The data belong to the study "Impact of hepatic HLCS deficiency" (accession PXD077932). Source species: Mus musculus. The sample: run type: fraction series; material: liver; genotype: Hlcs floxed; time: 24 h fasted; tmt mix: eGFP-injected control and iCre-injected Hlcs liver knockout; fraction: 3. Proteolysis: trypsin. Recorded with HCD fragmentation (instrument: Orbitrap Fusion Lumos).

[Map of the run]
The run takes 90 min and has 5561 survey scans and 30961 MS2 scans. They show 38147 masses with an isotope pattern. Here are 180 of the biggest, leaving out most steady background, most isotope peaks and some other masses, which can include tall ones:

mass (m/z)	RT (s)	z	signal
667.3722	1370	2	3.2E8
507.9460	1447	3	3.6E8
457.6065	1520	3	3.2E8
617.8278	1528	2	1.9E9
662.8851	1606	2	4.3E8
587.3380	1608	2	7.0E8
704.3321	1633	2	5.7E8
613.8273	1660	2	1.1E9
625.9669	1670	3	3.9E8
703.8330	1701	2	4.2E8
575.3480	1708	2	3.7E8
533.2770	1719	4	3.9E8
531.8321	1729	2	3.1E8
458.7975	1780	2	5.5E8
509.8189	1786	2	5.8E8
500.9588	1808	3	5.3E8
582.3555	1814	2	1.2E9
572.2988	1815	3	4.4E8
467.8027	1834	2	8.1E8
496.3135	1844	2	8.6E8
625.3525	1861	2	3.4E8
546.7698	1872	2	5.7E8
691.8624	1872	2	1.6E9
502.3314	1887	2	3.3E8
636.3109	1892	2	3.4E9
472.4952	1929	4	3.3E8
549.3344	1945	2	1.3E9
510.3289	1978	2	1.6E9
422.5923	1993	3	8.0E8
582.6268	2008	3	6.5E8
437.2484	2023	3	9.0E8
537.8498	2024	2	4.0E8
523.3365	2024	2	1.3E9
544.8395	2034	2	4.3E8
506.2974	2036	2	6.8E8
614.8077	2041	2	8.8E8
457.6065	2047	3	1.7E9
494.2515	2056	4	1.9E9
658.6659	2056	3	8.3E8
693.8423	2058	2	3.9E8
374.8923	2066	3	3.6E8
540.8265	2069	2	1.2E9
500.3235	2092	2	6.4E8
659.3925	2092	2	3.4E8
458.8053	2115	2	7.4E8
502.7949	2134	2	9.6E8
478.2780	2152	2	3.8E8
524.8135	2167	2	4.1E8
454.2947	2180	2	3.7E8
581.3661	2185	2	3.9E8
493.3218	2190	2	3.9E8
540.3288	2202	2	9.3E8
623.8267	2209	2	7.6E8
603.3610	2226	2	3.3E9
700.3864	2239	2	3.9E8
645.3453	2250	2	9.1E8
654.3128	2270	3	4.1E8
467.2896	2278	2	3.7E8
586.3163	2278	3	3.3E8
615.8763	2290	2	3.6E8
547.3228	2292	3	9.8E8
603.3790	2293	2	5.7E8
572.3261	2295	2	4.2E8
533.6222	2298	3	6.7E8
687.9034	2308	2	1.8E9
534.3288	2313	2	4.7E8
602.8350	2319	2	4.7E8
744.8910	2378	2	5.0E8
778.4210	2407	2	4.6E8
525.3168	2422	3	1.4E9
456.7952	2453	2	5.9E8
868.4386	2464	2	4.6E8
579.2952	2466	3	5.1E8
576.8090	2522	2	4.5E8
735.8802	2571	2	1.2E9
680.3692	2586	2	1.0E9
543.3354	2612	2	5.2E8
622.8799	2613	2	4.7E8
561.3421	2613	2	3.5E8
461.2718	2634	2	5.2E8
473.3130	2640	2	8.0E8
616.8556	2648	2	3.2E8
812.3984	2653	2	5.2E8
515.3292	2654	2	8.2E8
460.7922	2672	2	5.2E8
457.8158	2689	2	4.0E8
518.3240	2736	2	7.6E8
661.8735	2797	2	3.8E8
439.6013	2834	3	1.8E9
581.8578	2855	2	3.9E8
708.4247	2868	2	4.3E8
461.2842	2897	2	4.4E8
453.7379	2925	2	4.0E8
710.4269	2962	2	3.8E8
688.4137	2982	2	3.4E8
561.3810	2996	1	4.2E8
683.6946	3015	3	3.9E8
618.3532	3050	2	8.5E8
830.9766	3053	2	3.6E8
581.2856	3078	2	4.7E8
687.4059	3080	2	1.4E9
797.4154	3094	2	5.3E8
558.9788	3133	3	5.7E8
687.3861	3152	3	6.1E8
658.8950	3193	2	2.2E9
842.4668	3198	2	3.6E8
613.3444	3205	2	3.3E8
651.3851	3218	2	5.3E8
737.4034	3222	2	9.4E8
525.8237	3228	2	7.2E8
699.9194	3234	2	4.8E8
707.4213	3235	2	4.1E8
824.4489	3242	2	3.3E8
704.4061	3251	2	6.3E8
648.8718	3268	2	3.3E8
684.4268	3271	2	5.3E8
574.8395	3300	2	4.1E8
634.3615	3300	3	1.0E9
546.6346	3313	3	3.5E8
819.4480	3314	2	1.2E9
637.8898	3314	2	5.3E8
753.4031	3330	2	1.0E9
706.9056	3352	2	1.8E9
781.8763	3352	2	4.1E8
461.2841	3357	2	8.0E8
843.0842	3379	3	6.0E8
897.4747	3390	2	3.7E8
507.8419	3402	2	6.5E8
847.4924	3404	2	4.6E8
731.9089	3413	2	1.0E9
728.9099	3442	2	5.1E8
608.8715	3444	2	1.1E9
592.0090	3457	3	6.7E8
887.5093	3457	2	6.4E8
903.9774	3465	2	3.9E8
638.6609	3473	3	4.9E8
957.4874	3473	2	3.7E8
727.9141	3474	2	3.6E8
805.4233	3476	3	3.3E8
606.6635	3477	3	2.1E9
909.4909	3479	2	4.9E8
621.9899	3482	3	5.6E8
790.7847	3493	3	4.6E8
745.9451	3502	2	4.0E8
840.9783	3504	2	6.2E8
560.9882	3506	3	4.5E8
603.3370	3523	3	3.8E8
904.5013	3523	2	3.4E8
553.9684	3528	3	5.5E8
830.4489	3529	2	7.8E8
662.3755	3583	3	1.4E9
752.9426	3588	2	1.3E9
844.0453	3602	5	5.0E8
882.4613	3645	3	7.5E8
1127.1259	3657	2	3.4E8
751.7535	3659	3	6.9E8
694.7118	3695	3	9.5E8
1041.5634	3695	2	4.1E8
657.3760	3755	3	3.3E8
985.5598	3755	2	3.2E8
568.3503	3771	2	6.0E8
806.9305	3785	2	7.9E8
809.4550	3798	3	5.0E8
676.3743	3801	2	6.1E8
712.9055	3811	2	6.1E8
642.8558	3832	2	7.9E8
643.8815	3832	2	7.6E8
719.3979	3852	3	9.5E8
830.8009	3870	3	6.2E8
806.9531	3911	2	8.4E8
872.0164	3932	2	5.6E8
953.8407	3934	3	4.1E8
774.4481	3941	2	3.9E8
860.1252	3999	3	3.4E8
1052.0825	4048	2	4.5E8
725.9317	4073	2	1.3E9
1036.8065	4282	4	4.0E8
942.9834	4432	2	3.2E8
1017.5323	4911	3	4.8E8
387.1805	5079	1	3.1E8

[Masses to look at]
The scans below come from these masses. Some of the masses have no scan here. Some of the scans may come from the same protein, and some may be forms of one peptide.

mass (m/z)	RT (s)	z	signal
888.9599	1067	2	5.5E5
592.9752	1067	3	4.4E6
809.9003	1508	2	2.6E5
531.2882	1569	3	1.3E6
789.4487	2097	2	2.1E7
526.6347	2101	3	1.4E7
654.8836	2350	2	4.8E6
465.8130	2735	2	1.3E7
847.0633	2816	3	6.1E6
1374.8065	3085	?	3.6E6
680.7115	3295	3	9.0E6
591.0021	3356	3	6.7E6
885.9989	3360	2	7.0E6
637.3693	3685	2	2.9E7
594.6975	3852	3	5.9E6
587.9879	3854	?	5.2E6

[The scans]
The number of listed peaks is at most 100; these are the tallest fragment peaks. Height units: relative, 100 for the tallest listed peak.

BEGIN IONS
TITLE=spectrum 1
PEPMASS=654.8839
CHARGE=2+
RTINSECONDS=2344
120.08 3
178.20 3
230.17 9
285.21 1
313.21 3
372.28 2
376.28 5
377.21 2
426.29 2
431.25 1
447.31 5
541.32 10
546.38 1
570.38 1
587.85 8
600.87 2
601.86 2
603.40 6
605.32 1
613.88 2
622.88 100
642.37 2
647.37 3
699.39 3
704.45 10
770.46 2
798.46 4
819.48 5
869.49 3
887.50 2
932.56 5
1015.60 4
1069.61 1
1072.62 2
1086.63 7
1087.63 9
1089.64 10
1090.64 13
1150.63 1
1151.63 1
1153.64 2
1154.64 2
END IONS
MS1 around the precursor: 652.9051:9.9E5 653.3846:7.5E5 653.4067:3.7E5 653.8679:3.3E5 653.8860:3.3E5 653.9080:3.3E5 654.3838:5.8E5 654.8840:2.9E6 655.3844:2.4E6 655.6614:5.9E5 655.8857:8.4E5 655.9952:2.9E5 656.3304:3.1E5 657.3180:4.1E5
Peak identities: {"376.28": "y1", "447.31": "y2", "546.38": "y3", "603.40": "y4", "704.45": "y5", "819.48": "y6", "932.56": "y7", "377.21": "b1", "605.32": "b3", "426.29": "b2-CH4SO", "541.32": "b3-CH4SO", "642.37": "b4-CH4SO", "699.39": "b5-CH4SO", "798.46": "b6-CH4SO", "869.49": "b7-CH4SO", "622.88": "prec-CH4SO(2+)", "230.17": "cleaved tag"}
Best candidate: (tmt)-M(ox)LDTGVAK(tmt) (99%)
From: Transport and Golgi organization protein 1 homolog (Mia3, Q8BI84)

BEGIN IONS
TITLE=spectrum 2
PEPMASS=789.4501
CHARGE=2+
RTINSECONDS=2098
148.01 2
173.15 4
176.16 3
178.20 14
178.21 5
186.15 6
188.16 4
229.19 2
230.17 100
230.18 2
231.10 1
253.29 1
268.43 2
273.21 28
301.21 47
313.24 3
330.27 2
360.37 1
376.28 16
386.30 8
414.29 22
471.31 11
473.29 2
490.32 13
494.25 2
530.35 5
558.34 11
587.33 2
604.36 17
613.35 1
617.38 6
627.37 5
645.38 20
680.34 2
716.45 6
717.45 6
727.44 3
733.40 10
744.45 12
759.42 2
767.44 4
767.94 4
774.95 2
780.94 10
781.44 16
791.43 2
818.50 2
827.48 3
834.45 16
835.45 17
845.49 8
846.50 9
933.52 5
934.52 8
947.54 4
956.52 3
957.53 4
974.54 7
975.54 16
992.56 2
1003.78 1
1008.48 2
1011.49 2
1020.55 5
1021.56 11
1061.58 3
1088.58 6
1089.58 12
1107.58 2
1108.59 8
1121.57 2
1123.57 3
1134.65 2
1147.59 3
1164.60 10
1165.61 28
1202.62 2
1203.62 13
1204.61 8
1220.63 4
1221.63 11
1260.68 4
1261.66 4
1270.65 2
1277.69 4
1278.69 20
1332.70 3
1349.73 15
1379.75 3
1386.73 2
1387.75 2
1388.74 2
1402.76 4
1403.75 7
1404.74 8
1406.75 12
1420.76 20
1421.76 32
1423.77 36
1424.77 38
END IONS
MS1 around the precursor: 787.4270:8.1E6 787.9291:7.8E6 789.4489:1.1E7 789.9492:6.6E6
Peak identities: {"376.28": "y1", "490.32": "y2", "604.36": "y3", "733.40": "y4", "834.45": "y5", "933.52": "y6", "1020.55": "y7", "1107.58": "y8", "1164.60": "y9", "1277.69": "y10", "301.21": "b1", "414.29": "b2", "471.31": "b3", "558.34": "b4", "645.38": "b5", "744.45": "b6", "845.49": "b7", "974.54": "b8", "1088.58": "b9", "1202.62": "b10", "473.29": "y2-NH3", "587.33": "y3-NH3", "1089.58": "y8-H2O", "1147.59": "y9-NH3", "627.37": "b5-H2O", "827.48": "b7-H2O", "956.52": "b8-H2O", "273.21": "a1", "386.30": "a2", "530.35": "a4", "617.38": "a5", "716.45": "a6", "230.17": "cleaved tag", "835.45": "y5 iso1", "846.50": "b7 iso1", "957.53": "b8-H2O iso1"}
Best candidate: (tmt)-ALGSSVTENNK(tmt) (99%)
From: Transport and Golgi organization protein 1 homolog (Mia3, Q8BI84)

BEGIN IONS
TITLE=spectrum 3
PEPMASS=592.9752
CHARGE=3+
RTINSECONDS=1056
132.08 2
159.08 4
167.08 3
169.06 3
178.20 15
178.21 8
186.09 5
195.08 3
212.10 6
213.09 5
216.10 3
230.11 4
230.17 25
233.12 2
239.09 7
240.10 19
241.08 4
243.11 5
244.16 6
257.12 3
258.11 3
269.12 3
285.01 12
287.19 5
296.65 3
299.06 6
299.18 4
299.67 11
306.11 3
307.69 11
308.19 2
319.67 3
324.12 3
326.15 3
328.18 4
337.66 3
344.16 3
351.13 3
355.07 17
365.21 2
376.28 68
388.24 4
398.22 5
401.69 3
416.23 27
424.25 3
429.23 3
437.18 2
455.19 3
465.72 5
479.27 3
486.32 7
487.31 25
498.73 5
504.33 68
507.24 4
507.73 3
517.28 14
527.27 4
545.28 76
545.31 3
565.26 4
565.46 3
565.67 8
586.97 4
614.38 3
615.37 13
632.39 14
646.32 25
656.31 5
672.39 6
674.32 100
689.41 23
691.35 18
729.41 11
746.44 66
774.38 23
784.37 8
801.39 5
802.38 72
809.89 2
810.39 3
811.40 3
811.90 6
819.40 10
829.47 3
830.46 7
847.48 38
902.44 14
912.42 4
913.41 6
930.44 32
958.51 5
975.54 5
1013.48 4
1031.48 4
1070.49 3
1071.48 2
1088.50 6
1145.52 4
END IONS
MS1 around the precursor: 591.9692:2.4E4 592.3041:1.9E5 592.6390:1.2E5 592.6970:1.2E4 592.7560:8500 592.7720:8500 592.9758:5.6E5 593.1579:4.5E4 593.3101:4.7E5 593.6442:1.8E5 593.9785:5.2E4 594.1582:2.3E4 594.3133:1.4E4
Peak identities: {"376.28": "y1", "504.33": "y2", "632.39": "y3", "689.41": "y4", "746.44": "y5", "847.48": "y6", "424.25": "y6(2+)", "975.54": "y7", "287.19": "b1", "416.23": "b2", "545.28": "b3", "674.32": "b4", "802.38": "b5", "930.44": "b6", "1031.48": "b7", "1088.50": "b8", "1145.52": "b9", "486.32": "y2-H2O", "487.31": "y2-NH3", "244.16": "y2-NH3(2+)", "614.38": "y3-H2O", "615.37": "y3-NH3", "308.19": "y3-NH3(2+)", "672.39": "y4-NH3", "729.41": "y5-NH3", "365.21": "y5-NH3(2+)", "829.47": "y6-H2O", "830.46": "y6-NH3", "958.51": "y7-NH3", "479.27": "y7-H2O(2+)", "398.22": "b2-H2O", "527.27": "b3-H2O", "656.31": "b4-H2O", "784.37": "b5-H2O", "912.42": "b6-H2O", "913.41": "b6-NH3", "1013.48": "b7-H2O", "1070.49": "b8-H2O", "1071.48": "b8-NH3", "388.24": "a2", "517.28": "a3", "646.32": "a4", "774.38": "a5", "902.44": "a6", "586.97": "prec-H2O(3+)", "159.08": "int(TG)", "186.09": "int(GQ)", "212.10": "int(QT-H2O)", "216.10": "int(TGG)", "230.11": "int(QT)", "240.10": "int(EQ-H2O)", "243.11": "int(GGQ)", "257.12": "int(QQ)", "258.11": "int(EQ)", "344.16": "int(QTGG)", "230.17": "cleaved tag"}
Best candidate: (tmt)-GEEEQQTGGQQK(tmt) (99%)
From: Haloacid dehalogenase-like hydrolase domain-containing 5 (Hdhd5, Q91WM2)

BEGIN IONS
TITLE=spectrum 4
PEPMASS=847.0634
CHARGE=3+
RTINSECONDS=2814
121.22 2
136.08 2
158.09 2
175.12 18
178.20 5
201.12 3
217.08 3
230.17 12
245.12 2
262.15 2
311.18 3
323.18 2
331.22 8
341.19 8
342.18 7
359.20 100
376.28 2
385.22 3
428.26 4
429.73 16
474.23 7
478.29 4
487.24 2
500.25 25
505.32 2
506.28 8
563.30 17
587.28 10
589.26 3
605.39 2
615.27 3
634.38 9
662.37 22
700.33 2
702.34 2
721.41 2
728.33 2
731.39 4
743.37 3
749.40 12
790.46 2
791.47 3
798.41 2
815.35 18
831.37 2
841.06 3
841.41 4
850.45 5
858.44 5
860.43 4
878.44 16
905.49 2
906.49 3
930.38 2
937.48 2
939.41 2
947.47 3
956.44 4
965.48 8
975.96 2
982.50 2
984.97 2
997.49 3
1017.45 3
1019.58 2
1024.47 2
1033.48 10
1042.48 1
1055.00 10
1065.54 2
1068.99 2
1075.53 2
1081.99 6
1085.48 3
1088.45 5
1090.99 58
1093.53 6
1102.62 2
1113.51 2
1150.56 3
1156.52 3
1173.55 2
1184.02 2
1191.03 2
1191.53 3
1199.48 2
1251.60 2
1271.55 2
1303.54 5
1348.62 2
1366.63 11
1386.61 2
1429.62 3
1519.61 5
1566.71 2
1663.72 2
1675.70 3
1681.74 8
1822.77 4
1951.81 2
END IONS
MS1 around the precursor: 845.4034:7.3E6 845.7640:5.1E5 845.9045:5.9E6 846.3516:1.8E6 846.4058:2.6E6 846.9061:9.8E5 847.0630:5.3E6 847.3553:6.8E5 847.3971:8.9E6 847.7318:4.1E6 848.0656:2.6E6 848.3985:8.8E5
Peak identities: {"175.12": "y1", "262.15": "y2", "359.20": "y3", "474.23": "y4", "589.26": "y5", "858.44": "y7", "429.73": "y7(2+)", "487.24": "y8(2+)", "1173.55": "y10", "587.28": "y10(2+)", "831.37": "y15(2+)", "939.41": "y17(2+)", "1017.45": "y19(2+)", "506.28": "b2", "563.30": "b3", "662.37": "b4", "749.40": "b5", "878.44": "b6", "965.48": "b7", "1093.53": "b8", "1150.56": "b9", "1251.60": "b10", "1366.63": "b11", "1566.71": "b13", "1681.74": "b14", "975.96": "b16(2+)", "1033.48": "b17(2+)", "1090.99": "b18(2+)", "158.09": "y1-NH3", "245.12": "y2-NH3", "341.19": "y3-H2O", "342.18": "y3-NH3", "728.33": "y6-NH3", "841.41": "y7-NH3", "956.44": "y8-NH3", "1085.48": "y9-NH3", "1156.52": "y10-NH3", "1271.55": "y11-NH3", "1429.62": "y13-NH3", "731.39": "b5-H2O", "860.43": "b6-H2O", "947.47": "b7-H2O", "1075.53": "b8-H2O", "1348.62": "b11-H2O", "1663.72": "b14-H2O", "1024.47": "b17-H2O(2+)", "1081.99": "b18-H2O(2+)", "331.22": "a1", "478.29": "a2", "634.38": "a4", "721.41": "a5", "850.45": "a6", "937.48": "a7", "1065.54": "a8", "841.06": "prec-H2O(3+)", "217.08": "int(SE)", "385.22": "int(DLR)", "500.25": "int(DLRD)", "230.17": "cleaved tag"}
Best candidate: (tmt)-EFGVSESQGTDAEDLRDDPSR (99%)
From: Transport and Golgi organization protein 1 homolog (Mia3, Q8BI84)

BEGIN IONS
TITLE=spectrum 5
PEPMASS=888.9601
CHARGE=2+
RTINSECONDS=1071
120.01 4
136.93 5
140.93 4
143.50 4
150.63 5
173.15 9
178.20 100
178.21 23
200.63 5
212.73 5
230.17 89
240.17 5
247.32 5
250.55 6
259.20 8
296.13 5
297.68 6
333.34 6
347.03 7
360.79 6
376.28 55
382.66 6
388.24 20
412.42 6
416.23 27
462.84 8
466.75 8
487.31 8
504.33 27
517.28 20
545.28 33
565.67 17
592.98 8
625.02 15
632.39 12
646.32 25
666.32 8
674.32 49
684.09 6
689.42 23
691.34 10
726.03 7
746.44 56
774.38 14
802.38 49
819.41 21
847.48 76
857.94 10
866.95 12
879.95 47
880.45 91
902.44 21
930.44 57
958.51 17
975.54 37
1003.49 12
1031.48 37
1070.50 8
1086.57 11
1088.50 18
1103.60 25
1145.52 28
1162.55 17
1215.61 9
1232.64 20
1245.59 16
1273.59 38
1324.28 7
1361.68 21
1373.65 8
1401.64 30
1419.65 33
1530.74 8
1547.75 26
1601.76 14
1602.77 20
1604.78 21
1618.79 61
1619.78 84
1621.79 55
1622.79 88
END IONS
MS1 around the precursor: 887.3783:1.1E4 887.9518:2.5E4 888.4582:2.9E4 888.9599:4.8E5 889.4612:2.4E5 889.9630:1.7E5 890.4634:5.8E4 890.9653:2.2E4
The same neutral mass as scan 3, in a different charge state and at about the same time. Recurring here: that scan's b9, y1, y2, y3, y4, y5, y6 and y7.
Peak identities: {"376.28": "y1", "504.33": "y2", "632.39": "y3", "689.42": "y4", "746.44": "y5", "847.48": "y6", "975.54": "y7", "1103.60": "y8", "1232.64": "y9", "1361.68": "y10", "416.23": "b2", "545.28": "b3", "674.32": "b4", "802.38": "b5", "930.44": "b6", "1031.48": "b7", "1088.50": "b8", "1145.52": "b9", "1273.59": "b10", "1401.64": "b11", "487.31": "y2-NH3", "958.51": "y7-NH3", "1086.57": "y8-NH3", "1215.61": "y9-NH3", "1070.50": "b8-H2O", "259.20": "a1", "388.24": "a2", "517.28": "a3", "646.32": "a4", "774.38": "a5", "902.44": "a6", "1003.49": "a7", "1245.59": "a10", "1373.65": "a11", "879.95": "prec-H2O(2+)", "880.45": "prec-NH3(2+)", "230.17": "cleaved tag"}
Best candidate: (tmt)-GEEEQQTGGQQK(tmt) (99%)
From: Haloacid dehalogenase-like hydrolase domain-containing 5 (Hdhd5, Q91WM2)

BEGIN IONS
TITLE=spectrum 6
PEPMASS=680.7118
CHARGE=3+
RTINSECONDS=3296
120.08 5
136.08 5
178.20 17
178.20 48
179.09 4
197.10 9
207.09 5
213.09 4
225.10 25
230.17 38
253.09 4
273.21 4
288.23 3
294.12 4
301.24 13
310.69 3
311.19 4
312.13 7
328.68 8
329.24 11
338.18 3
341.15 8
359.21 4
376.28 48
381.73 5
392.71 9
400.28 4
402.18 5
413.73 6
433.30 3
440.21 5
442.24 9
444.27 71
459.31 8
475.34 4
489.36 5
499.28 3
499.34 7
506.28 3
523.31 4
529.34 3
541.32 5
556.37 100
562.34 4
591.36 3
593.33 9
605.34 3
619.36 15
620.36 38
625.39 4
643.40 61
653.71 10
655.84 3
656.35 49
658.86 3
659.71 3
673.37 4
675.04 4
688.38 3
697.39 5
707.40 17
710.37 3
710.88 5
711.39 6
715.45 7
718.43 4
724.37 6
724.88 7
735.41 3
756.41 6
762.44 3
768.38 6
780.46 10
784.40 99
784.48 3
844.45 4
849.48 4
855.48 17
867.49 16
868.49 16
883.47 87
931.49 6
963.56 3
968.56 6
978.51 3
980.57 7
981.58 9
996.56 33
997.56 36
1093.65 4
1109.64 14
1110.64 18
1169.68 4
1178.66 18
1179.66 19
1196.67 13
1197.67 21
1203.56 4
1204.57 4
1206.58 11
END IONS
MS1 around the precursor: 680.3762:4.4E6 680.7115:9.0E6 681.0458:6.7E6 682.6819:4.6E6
Peak identities: {"376.28": "y1", "523.31": "y2", "620.36": "y3", "310.69": "y3(2+)", "707.40": "y4", "844.45": "y5", "931.49": "y6", "329.24": "b1", "444.27": "b2", "541.32": "b3", "656.35": "b4", "784.40": "b5", "883.47": "b6", "996.56": "b7", "1109.64": "b8", "1196.67": "b9", "459.31": "y2-CH4SO", "506.28": "y2-NH3", "556.37": "y3-CH4SO", "643.40": "y4-CH4SO", "780.46": "y5-CH4SO", "413.73": "y5-H2O(2+)", "867.49": "y6-CH4SO", "980.57": "y7-CH4SO", "1093.65": "y8-CH4SO", "1178.66": "b9-H2O", "301.24": "a1", "756.41": "a5", "855.48": "a6", "968.56": "a7", "675.04": "prec-NH3(3+)", "197.10": "int(SH-CO)", "207.09": "int(SH-H2O)", "213.09": "int(DP)", "225.10": "int(SH)", "294.12": "int(SHS-H2O)", "312.13": "int(SHS)", "338.18": "int(LSH)", "341.15": "int(PDQ)", "440.21": "int(PDQV)", "230.17": "cleaved tag", "868.49": "y6-CH4SO iso1", "981.58": "y7-CH4SO iso1", "997.56": "b7 iso1", "1110.64": "b8 iso1", "1179.66": "b9-H2O iso1"}
Best candidate: (tmt)-VDPDQVILSHSPM(ox)K(tmt) (99%)
From: Haloacid dehalogenase-like hydrolase domain-containing 5 (Hdhd5, Q91WM2)

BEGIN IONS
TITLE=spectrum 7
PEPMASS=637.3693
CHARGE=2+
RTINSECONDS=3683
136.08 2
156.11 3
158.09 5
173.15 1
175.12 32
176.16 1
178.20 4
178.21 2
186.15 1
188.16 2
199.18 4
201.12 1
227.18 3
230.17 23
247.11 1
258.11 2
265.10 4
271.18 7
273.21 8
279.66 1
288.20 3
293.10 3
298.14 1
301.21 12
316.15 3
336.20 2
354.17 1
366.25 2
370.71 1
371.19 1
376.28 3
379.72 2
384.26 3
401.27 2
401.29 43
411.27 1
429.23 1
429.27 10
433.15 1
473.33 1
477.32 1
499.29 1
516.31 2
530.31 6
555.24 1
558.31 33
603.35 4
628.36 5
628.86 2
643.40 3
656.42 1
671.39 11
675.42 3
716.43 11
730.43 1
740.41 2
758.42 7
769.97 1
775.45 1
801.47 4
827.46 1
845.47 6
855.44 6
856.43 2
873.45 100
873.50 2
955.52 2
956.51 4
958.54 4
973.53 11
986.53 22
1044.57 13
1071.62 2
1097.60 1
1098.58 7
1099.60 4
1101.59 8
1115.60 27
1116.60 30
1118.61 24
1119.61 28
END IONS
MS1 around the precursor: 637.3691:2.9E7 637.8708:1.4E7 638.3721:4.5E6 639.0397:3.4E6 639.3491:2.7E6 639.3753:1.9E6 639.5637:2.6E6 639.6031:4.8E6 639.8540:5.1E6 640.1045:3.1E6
Peak identities: {"175.12": "y1", "288.20": "y2", "401.29": "y3", "516.31": "y4", "603.35": "y5", "716.43": "y6", "845.47": "y7", "973.53": "y8", "301.21": "b1", "429.27": "b2", "558.31": "b3", "671.39": "b4", "758.42": "b5", "873.45": "b6", "986.53": "b7", "158.09": "y1-NH3", "271.18": "y2-NH3", "384.26": "y3-NH3", "499.29": "y4-NH3", "827.46": "y7-H2O", "955.52": "y8-H2O", "956.51": "y8-NH3", "740.41": "b5-H2O", "855.44": "b6-H2O", "856.43": "b6-NH3", "273.21": "a1", "401.27": "a2", "530.31": "a3", "643.40": "a4", "730.43": "a5", "958.54": "a7", "628.36": "prec-H2O(2+)", "628.86": "prec-NH3(2+)", "199.18": "int(LL-CO)", "201.12": "int(LS)", "227.18": "int(LL)", "258.11": "int(QE)", "298.14": "int(LSD-H2O)", "316.15": "int(LSD)", "371.19": "int(QEL)", "429.23": "int(LSDL)", "230.17": "cleaved tag"}
Best candidate: (tmt)-AQELSDLLR (99%)
From: Haloacid dehalogenase-like hydrolase domain-containing 5 (Hdhd5, Q91WM2)

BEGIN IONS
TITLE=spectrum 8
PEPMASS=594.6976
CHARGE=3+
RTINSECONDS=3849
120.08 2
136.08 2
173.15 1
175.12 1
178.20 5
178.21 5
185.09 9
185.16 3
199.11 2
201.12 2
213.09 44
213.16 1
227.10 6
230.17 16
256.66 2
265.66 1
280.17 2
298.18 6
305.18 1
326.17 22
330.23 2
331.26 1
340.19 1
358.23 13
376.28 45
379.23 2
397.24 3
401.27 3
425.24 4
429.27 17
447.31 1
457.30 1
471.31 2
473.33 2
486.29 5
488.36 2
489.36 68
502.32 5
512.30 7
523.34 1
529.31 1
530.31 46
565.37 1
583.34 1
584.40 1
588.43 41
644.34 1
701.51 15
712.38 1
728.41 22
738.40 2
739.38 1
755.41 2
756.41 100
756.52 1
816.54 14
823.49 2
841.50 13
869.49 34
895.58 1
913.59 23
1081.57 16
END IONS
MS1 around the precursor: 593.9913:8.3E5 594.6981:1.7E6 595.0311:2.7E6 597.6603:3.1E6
Peak identities: {"376.28": "y1", "489.36": "y2", "588.43": "y3", "701.51": "y4", "816.54": "y5", "913.59": "y6", "457.30": "y6(2+)", "358.23": "b1", "429.27": "b2", "530.31": "b3", "756.41": "b5", "869.49": "b6", "1081.57": "b8", "895.58": "y6-H2O", "512.30": "b3-H2O", "738.40": "b5-H2O", "739.38": "b5-NH3", "330.23": "a1", "401.27": "a2", "502.32": "a3", "728.41": "a5", "841.50": "a6", "185.09": "int(PD-CO)", "185.16": "int(IV-CO)", "199.11": "int(TP)", "213.09": "int(PD)", "213.16": "int(IV)", "227.10": "int(PE)", "326.17": "int(IPD)", "340.19": "int(PEI)", "425.24": "int(PDIV)", "230.17": "cleaved tag"}
Best candidate: (tmt)-QATPEIPDIVLK(tmt) (99%)
From: Transport and Golgi organization protein 1 homolog (Mia3, Q8BI84)

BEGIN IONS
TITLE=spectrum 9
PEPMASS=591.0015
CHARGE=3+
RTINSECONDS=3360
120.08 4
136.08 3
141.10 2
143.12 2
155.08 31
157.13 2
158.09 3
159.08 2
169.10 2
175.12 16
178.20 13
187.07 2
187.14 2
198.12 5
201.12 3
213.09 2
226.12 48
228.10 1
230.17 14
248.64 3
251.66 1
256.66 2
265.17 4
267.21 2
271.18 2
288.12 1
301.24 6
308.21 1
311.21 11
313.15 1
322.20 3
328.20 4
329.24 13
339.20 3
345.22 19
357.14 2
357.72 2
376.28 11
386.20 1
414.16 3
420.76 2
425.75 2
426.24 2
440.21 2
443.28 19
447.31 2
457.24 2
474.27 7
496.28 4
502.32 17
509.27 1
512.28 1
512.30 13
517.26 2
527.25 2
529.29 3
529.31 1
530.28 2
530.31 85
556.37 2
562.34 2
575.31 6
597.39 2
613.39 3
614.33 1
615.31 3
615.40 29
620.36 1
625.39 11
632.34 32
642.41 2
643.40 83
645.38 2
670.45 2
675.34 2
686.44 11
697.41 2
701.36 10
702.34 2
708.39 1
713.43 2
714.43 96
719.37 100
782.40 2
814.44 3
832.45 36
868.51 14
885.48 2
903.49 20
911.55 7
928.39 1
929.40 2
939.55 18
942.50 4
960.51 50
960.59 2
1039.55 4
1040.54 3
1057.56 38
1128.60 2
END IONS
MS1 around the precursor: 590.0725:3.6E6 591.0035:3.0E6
Peak identities: {"175.12": "y1", "345.22": "y3", "474.27": "y4", "575.31": "y5", "632.34": "y6", "719.37": "y7", "832.45": "y8", "903.49": "y9", "960.51": "y10", "1057.56": "y11", "529.29": "y11(2+)", "1128.60": "y12", "329.24": "b1", "443.28": "b2", "530.31": "b3", "643.40": "b4", "714.43": "b5", "868.51": "b7", "939.55": "b8", "158.09": "y1-NH3", "271.18": "y2-NH3", "328.20": "y3-NH3", "457.24": "y4-NH3", "614.33": "y6-H2O", "615.31": "y6-NH3", "701.36": "y7-H2O", "702.34": "y7-NH3", "814.44": "y8-H2O", "885.48": "y9-H2O", "942.50": "y10-H2O", "1039.55": "y11-H2O", "1040.54": "y11-NH3", "512.30": "b3-H2O", "625.39": "b4-H2O", "697.41": "b5-NH3", "301.24": "a1", "502.32": "a3", "615.40": "a4", "686.44": "a5", "911.55": "a8", "141.10": "int(AP-CO)", "155.08": "int(PG)", "159.08": "int(GT)", "169.10": "int(AP)", "187.07": "int(EG)", "201.12": "int(SL)", "226.12": "int(APG)", "288.12": "int(GTE)", "339.20": "int(LAPG)", "386.20": "int(NSLA)", "426.24": "int(PGAIS)", "230.17": "cleaved tag"}
Best candidate: (tmt)-VNSLAPGAISGTEGLR (99%)
From: Peroxisomal 2,4-dienoyl-CoA reductase [(3E)-enoyl-CoA-producing] (Decr2, Q9WV68)

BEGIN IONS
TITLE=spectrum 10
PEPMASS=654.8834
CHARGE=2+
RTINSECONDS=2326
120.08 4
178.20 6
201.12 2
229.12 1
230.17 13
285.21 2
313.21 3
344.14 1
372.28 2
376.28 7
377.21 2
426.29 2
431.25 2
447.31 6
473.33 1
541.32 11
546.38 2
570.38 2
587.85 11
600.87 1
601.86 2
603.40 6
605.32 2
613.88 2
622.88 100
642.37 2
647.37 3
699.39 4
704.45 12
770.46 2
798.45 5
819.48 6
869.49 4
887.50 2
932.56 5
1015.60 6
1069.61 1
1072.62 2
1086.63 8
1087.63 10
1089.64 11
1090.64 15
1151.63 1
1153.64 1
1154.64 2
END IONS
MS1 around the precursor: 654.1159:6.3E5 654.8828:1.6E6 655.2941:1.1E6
The same precursor as scan 1 and at about the same time. Recurring here: that scan's b3, y1, y2, y3, y4, y5, y6 and y7.
Peak identities: {"376.28": "y1", "447.31": "y2", "546.38": "y3", "603.40": "y4", "704.45": "y5", "819.48": "y6", "932.56": "y7", "377.21": "b1", "605.32": "b3", "426.29": "b2-CH4SO", "541.32": "b3-CH4SO", "642.37": "b4-CH4SO", "699.39": "b5-CH4SO", "798.45": "b6-CH4SO", "869.49": "b7-CH4SO", "622.88": "prec-CH4SO(2+)", "230.17": "cleaved tag"}
Best candidate: (tmt)-M(ox)LDTGVAK(tmt) (99%)
From: Transport and Golgi organization protein 1 homolog (Mia3, Q8BI84)

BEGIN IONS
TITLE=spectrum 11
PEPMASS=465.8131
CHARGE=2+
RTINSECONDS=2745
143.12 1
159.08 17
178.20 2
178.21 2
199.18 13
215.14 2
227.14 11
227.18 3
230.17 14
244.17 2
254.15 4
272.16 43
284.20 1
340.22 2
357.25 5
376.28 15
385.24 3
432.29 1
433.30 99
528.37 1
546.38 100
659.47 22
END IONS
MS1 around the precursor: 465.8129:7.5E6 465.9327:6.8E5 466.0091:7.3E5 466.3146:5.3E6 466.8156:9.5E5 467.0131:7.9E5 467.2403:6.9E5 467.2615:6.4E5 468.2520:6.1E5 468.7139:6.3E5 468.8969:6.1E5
Peak identities: {"376.28": "y1", "433.30": "y2", "546.38": "y3", "659.47": "y4", "159.08": "b2", "272.16": "b3", "385.24": "b4", "528.37": "y3-H2O", "254.15": "b3-H2O", "244.17": "a3", "357.25": "a4", "199.18": "int(LI-CO)", "227.18": "int(LI)", "284.20": "int(GLI)", "230.17": "cleaved tag"}
Best candidate: TGLIIGK(tmt) (95%)
From: Far upstream element-binding protein 1 (Fubp1, Q91WJ8) (or a close relative)

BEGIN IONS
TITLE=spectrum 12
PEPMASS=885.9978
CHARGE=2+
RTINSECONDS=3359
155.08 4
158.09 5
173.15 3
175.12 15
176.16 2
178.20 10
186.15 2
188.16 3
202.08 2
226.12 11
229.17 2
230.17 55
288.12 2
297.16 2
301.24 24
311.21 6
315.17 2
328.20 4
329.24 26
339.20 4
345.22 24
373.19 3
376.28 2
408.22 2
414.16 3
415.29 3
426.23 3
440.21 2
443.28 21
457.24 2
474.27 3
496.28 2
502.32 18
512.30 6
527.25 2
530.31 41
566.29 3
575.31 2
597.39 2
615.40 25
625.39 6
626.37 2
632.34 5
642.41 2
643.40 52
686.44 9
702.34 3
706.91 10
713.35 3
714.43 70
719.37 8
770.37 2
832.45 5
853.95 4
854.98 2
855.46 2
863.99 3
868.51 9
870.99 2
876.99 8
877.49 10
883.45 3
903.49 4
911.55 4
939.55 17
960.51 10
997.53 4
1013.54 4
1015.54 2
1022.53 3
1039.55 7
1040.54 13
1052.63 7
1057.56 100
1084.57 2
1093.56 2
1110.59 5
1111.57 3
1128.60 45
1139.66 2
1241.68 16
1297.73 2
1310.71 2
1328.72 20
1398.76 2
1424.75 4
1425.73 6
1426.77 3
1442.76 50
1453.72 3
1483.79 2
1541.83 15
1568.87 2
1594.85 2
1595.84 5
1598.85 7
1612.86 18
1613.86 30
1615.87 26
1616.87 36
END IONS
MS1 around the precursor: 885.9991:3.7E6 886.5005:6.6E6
The same neutral mass as scan 9, at another charge and at about the same time. The peaks in common include that scan's y5, y6, y7, y8, y9, y10, y11 and y12.
Peak identities: {"175.12": "y1", "345.22": "y3", "474.27": "y4", "575.31": "y5", "632.34": "y6", "719.37": "y7", "832.45": "y8", "903.49": "y9", "960.51": "y10", "1057.56": "y11", "1128.60": "y12", "1241.68": "y13", "1328.72": "y14", "1442.76": "y15", "329.24": "b1", "443.28": "b2", "530.31": "b3", "643.40": "b4", "714.43": "b5", "868.51": "b7", "939.55": "b8", "1052.63": "b9", "1139.66": "b10", "1297.73": "b12", "1426.77": "b13", "1483.79": "b14", "158.09": "y1-NH3", "328.20": "y3-NH3", "457.24": "y4-NH3", "702.34": "y7-NH3", "1039.55": "y11-H2O", "1040.54": "y11-NH3", "1110.59": "y12-H2O", "1111.57": "y12-NH3", "1310.71": "y14-H2O", "1424.75": "y15-H2O", "1425.73": "y15-NH3", "512.30": "b3-H2O", "625.39": "b4-H2O", "626.37": "b4-NH3", "301.24": "a1", "415.29": "a2", "502.32": "a3", "615.40": "a4", "686.44": "a5", "911.55": "a8", "876.99": "prec-H2O(2+)", "877.49": "prec-NH3(2+)", "155.08": "int(PG)", "202.08": "int(NS)", "226.12": "int(APG)", "288.12": "int(GTE)", "297.16": "int(APGA)", "315.17": "int(NSL)", "339.20": "int(LAPG)", "426.23": "int(PGAIS)", "230.17": "cleaved tag"}
Best candidate: (tmt)-VNSLAPGAISGTEGLR (99%)
From: Peroxisomal 2,4-dienoyl-CoA reductase [(3E)-enoyl-CoA-producing] (Decr2, Q9WV68)

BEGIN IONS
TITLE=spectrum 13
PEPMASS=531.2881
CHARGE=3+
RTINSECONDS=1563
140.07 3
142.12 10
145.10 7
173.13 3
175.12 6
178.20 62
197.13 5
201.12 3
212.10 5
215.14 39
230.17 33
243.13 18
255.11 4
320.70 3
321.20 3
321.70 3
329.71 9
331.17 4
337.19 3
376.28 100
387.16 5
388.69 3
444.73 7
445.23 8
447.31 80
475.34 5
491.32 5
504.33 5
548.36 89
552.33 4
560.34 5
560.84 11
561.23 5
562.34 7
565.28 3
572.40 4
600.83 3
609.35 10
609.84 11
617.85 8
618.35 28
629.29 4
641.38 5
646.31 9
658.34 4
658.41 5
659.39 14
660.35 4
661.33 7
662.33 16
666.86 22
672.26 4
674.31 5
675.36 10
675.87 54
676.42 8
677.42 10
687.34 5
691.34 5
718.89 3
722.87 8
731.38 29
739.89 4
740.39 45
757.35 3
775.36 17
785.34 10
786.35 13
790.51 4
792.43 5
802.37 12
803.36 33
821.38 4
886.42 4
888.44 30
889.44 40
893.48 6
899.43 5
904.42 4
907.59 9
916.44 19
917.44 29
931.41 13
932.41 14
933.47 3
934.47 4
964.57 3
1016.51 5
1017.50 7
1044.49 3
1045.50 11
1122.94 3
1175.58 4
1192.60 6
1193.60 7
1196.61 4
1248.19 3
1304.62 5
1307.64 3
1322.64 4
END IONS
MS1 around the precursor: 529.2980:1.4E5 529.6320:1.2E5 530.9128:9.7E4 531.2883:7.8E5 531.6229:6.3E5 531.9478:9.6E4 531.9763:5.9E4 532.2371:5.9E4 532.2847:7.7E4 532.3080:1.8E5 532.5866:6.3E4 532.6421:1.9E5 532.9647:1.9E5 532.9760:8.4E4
Peak identities: {"376.28": "y1", "447.31": "y2", "548.36": "y3", "676.42": "y4", "560.34": "y8(2+)", "617.85": "y9(2+)", "675.36": "y10(2+)", "739.89": "y11(2+)", "243.13": "b2", "629.29": "b5", "803.36": "b7", "916.44": "b8", "1044.49": "b9", "658.41": "y4-H2O", "659.39": "y4-NH3", "329.71": "y4-H2O(2+)", "785.34": "b7-H2O", "215.14": "a2", "775.36": "a7", "888.44": "a8", "1016.51": "a9", "173.13": "int(SL-CO)", "201.12": "int(SL)", "331.17": "int(RSS)", "387.16": "int(DDR)", "230.17": "cleaved tag"}
Best candidate: LEDDRSSLQTAK(tmt) (99%)
From: Transport and Golgi organization protein 1 homolog (Mia3, Q8BI84)

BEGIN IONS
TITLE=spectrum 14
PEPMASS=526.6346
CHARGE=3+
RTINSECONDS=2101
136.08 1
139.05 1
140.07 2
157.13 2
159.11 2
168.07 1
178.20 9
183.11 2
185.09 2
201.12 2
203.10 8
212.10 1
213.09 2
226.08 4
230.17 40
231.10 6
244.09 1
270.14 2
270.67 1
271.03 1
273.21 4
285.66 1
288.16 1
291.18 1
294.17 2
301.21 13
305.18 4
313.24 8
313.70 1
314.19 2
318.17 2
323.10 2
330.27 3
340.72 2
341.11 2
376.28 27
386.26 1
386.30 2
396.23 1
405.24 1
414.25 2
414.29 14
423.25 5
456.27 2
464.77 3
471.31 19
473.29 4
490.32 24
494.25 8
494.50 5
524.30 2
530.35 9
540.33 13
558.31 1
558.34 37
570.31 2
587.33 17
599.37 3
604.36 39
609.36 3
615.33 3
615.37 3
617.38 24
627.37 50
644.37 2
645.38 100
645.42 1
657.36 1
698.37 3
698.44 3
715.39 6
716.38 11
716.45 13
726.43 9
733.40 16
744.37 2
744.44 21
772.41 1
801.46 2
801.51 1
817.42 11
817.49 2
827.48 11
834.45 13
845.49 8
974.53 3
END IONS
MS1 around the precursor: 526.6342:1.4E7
Same neutral mass as scan 2, in a different charge state and at about the same time. Shared peaks include that scan's b6, b7, b8, y1, y2, y3, y4 and y5.
Peak identities: {"376.28": "y1", "490.32": "y2", "604.36": "y3", "733.40": "y4", "834.45": "y5", "301.21": "b1", "414.29": "b2", "471.31": "b3", "558.34": "b4", "645.38": "b5", "744.44": "b6", "845.49": "b7", "974.53": "b8", "473.29": "y2-NH3", "587.33": "y3-NH3", "294.17": "y3-NH3(2+)", "715.39": "y4-H2O", "716.38": "y4-NH3", "817.42": "y5-NH3", "540.33": "b4-H2O", "627.37": "b5-H2O", "726.43": "b6-H2O", "827.48": "b7-H2O", "273.21": "a1", "386.30": "a2", "530.35": "a4", "617.38": "a5", "716.45": "a6", "817.49": "a7", "183.11": "int(VT-H2O)", "201.12": "int(VT)", "203.10": "int(TE-CO)", "213.09": "int(TE-H2O)", "226.08": "int(EN-H2O)", "231.10": "int(TE)", "244.09": "int(EN)", "270.14": "int(SVT-H2O)", "288.16": "int(SVT)", "230.17": "cleaved tag"}
Best candidate: (tmt)-ALGSSVTENNK(tmt) (99%)
From: Transport and Golgi organization protein 1 homolog (Mia3, Q8BI84)

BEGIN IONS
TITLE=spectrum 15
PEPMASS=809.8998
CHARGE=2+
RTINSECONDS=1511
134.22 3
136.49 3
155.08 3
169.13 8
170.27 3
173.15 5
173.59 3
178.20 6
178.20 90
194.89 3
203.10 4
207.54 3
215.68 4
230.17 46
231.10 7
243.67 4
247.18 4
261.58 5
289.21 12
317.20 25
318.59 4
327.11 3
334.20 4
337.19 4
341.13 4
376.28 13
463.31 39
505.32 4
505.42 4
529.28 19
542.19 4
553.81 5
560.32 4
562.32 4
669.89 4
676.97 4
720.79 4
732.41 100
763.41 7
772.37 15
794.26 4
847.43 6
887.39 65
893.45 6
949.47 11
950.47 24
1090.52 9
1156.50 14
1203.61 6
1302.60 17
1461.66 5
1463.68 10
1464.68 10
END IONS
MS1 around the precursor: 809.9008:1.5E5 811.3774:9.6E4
Peak identities: {"376.28": "y1", "463.31": "y2", "732.41": "y5", "847.43": "y6", "1090.52": "y8", "1302.60": "y10", "317.20": "b1", "529.28": "b3", "772.37": "b5", "887.39": "b6", "1156.50": "b9", "560.32": "y3-H2O", "289.21": "a1", "155.08": "int(PG)", "230.17": "cleaved tag"}
Best candidate: (tmt)-SPDNEDPGDSK(tmt) (99%)
From: Golgi phosphoprotein 3-like (Golph3l, Q8R088)

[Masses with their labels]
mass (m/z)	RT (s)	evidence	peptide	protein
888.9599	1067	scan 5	(tmt)-GEEEQQTGGQQK(tmt)	Hdhd5
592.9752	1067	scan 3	(tmt)-GEEEQQTGGQQK(tmt)	Hdhd5
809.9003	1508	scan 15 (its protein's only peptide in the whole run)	(tmt)-SPDNEDPGDSK(tmt)	Golph3l (rests on one peptide)
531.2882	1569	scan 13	LEDDRSSLQTAK(tmt)	Mia3
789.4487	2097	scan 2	(tmt)-ALGSSVTENNK(tmt)	Mia3
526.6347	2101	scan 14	(tmt)-ALGSSVTENNK(tmt)	Mia3
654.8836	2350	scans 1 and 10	(tmt)-M(ox)LDTGVAK(tmt)	Mia3
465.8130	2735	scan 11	TGLIIGK(tmt)	Fubp1 (or a close relative)
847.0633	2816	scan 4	(tmt)-EFGVSESQGTDAEDLRDDPSR	Mia3
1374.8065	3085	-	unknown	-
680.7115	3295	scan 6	(tmt)-VDPDQVILSHSPM(ox)K(tmt)	Hdhd5
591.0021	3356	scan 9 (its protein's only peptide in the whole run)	(tmt)-VNSLAPGAISGTEGLR	Decr2 (rests on one peptide)
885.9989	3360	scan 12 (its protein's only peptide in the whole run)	(tmt)-VNSLAPGAISGTEGLR	Decr2 (rests on one peptide)
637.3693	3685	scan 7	(tmt)-AQELSDLLR	Hdhd5
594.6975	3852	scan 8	(tmt)-QATPEIPDIVLK(tmt)	Mia3
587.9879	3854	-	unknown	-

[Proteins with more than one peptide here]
- Scans 1, 2, 4, 8, 10, 13 and 14: 5 peptides of Transport and Golgi organization protein 1 homolog (Mia3, Q8BI84). These scans cover residues 546-556, 865-897, 974-981 and 1522-1533 of its 1930 residues.
- Scans 3, 5, 6 and 7: 3 peptides of Haloacid dehalogenase-like hydrolase domain-containing 5 (Hdhd5, Q91WM2). These scans cover residues 100-108, 111-124 and 334-345 of its 419 residues.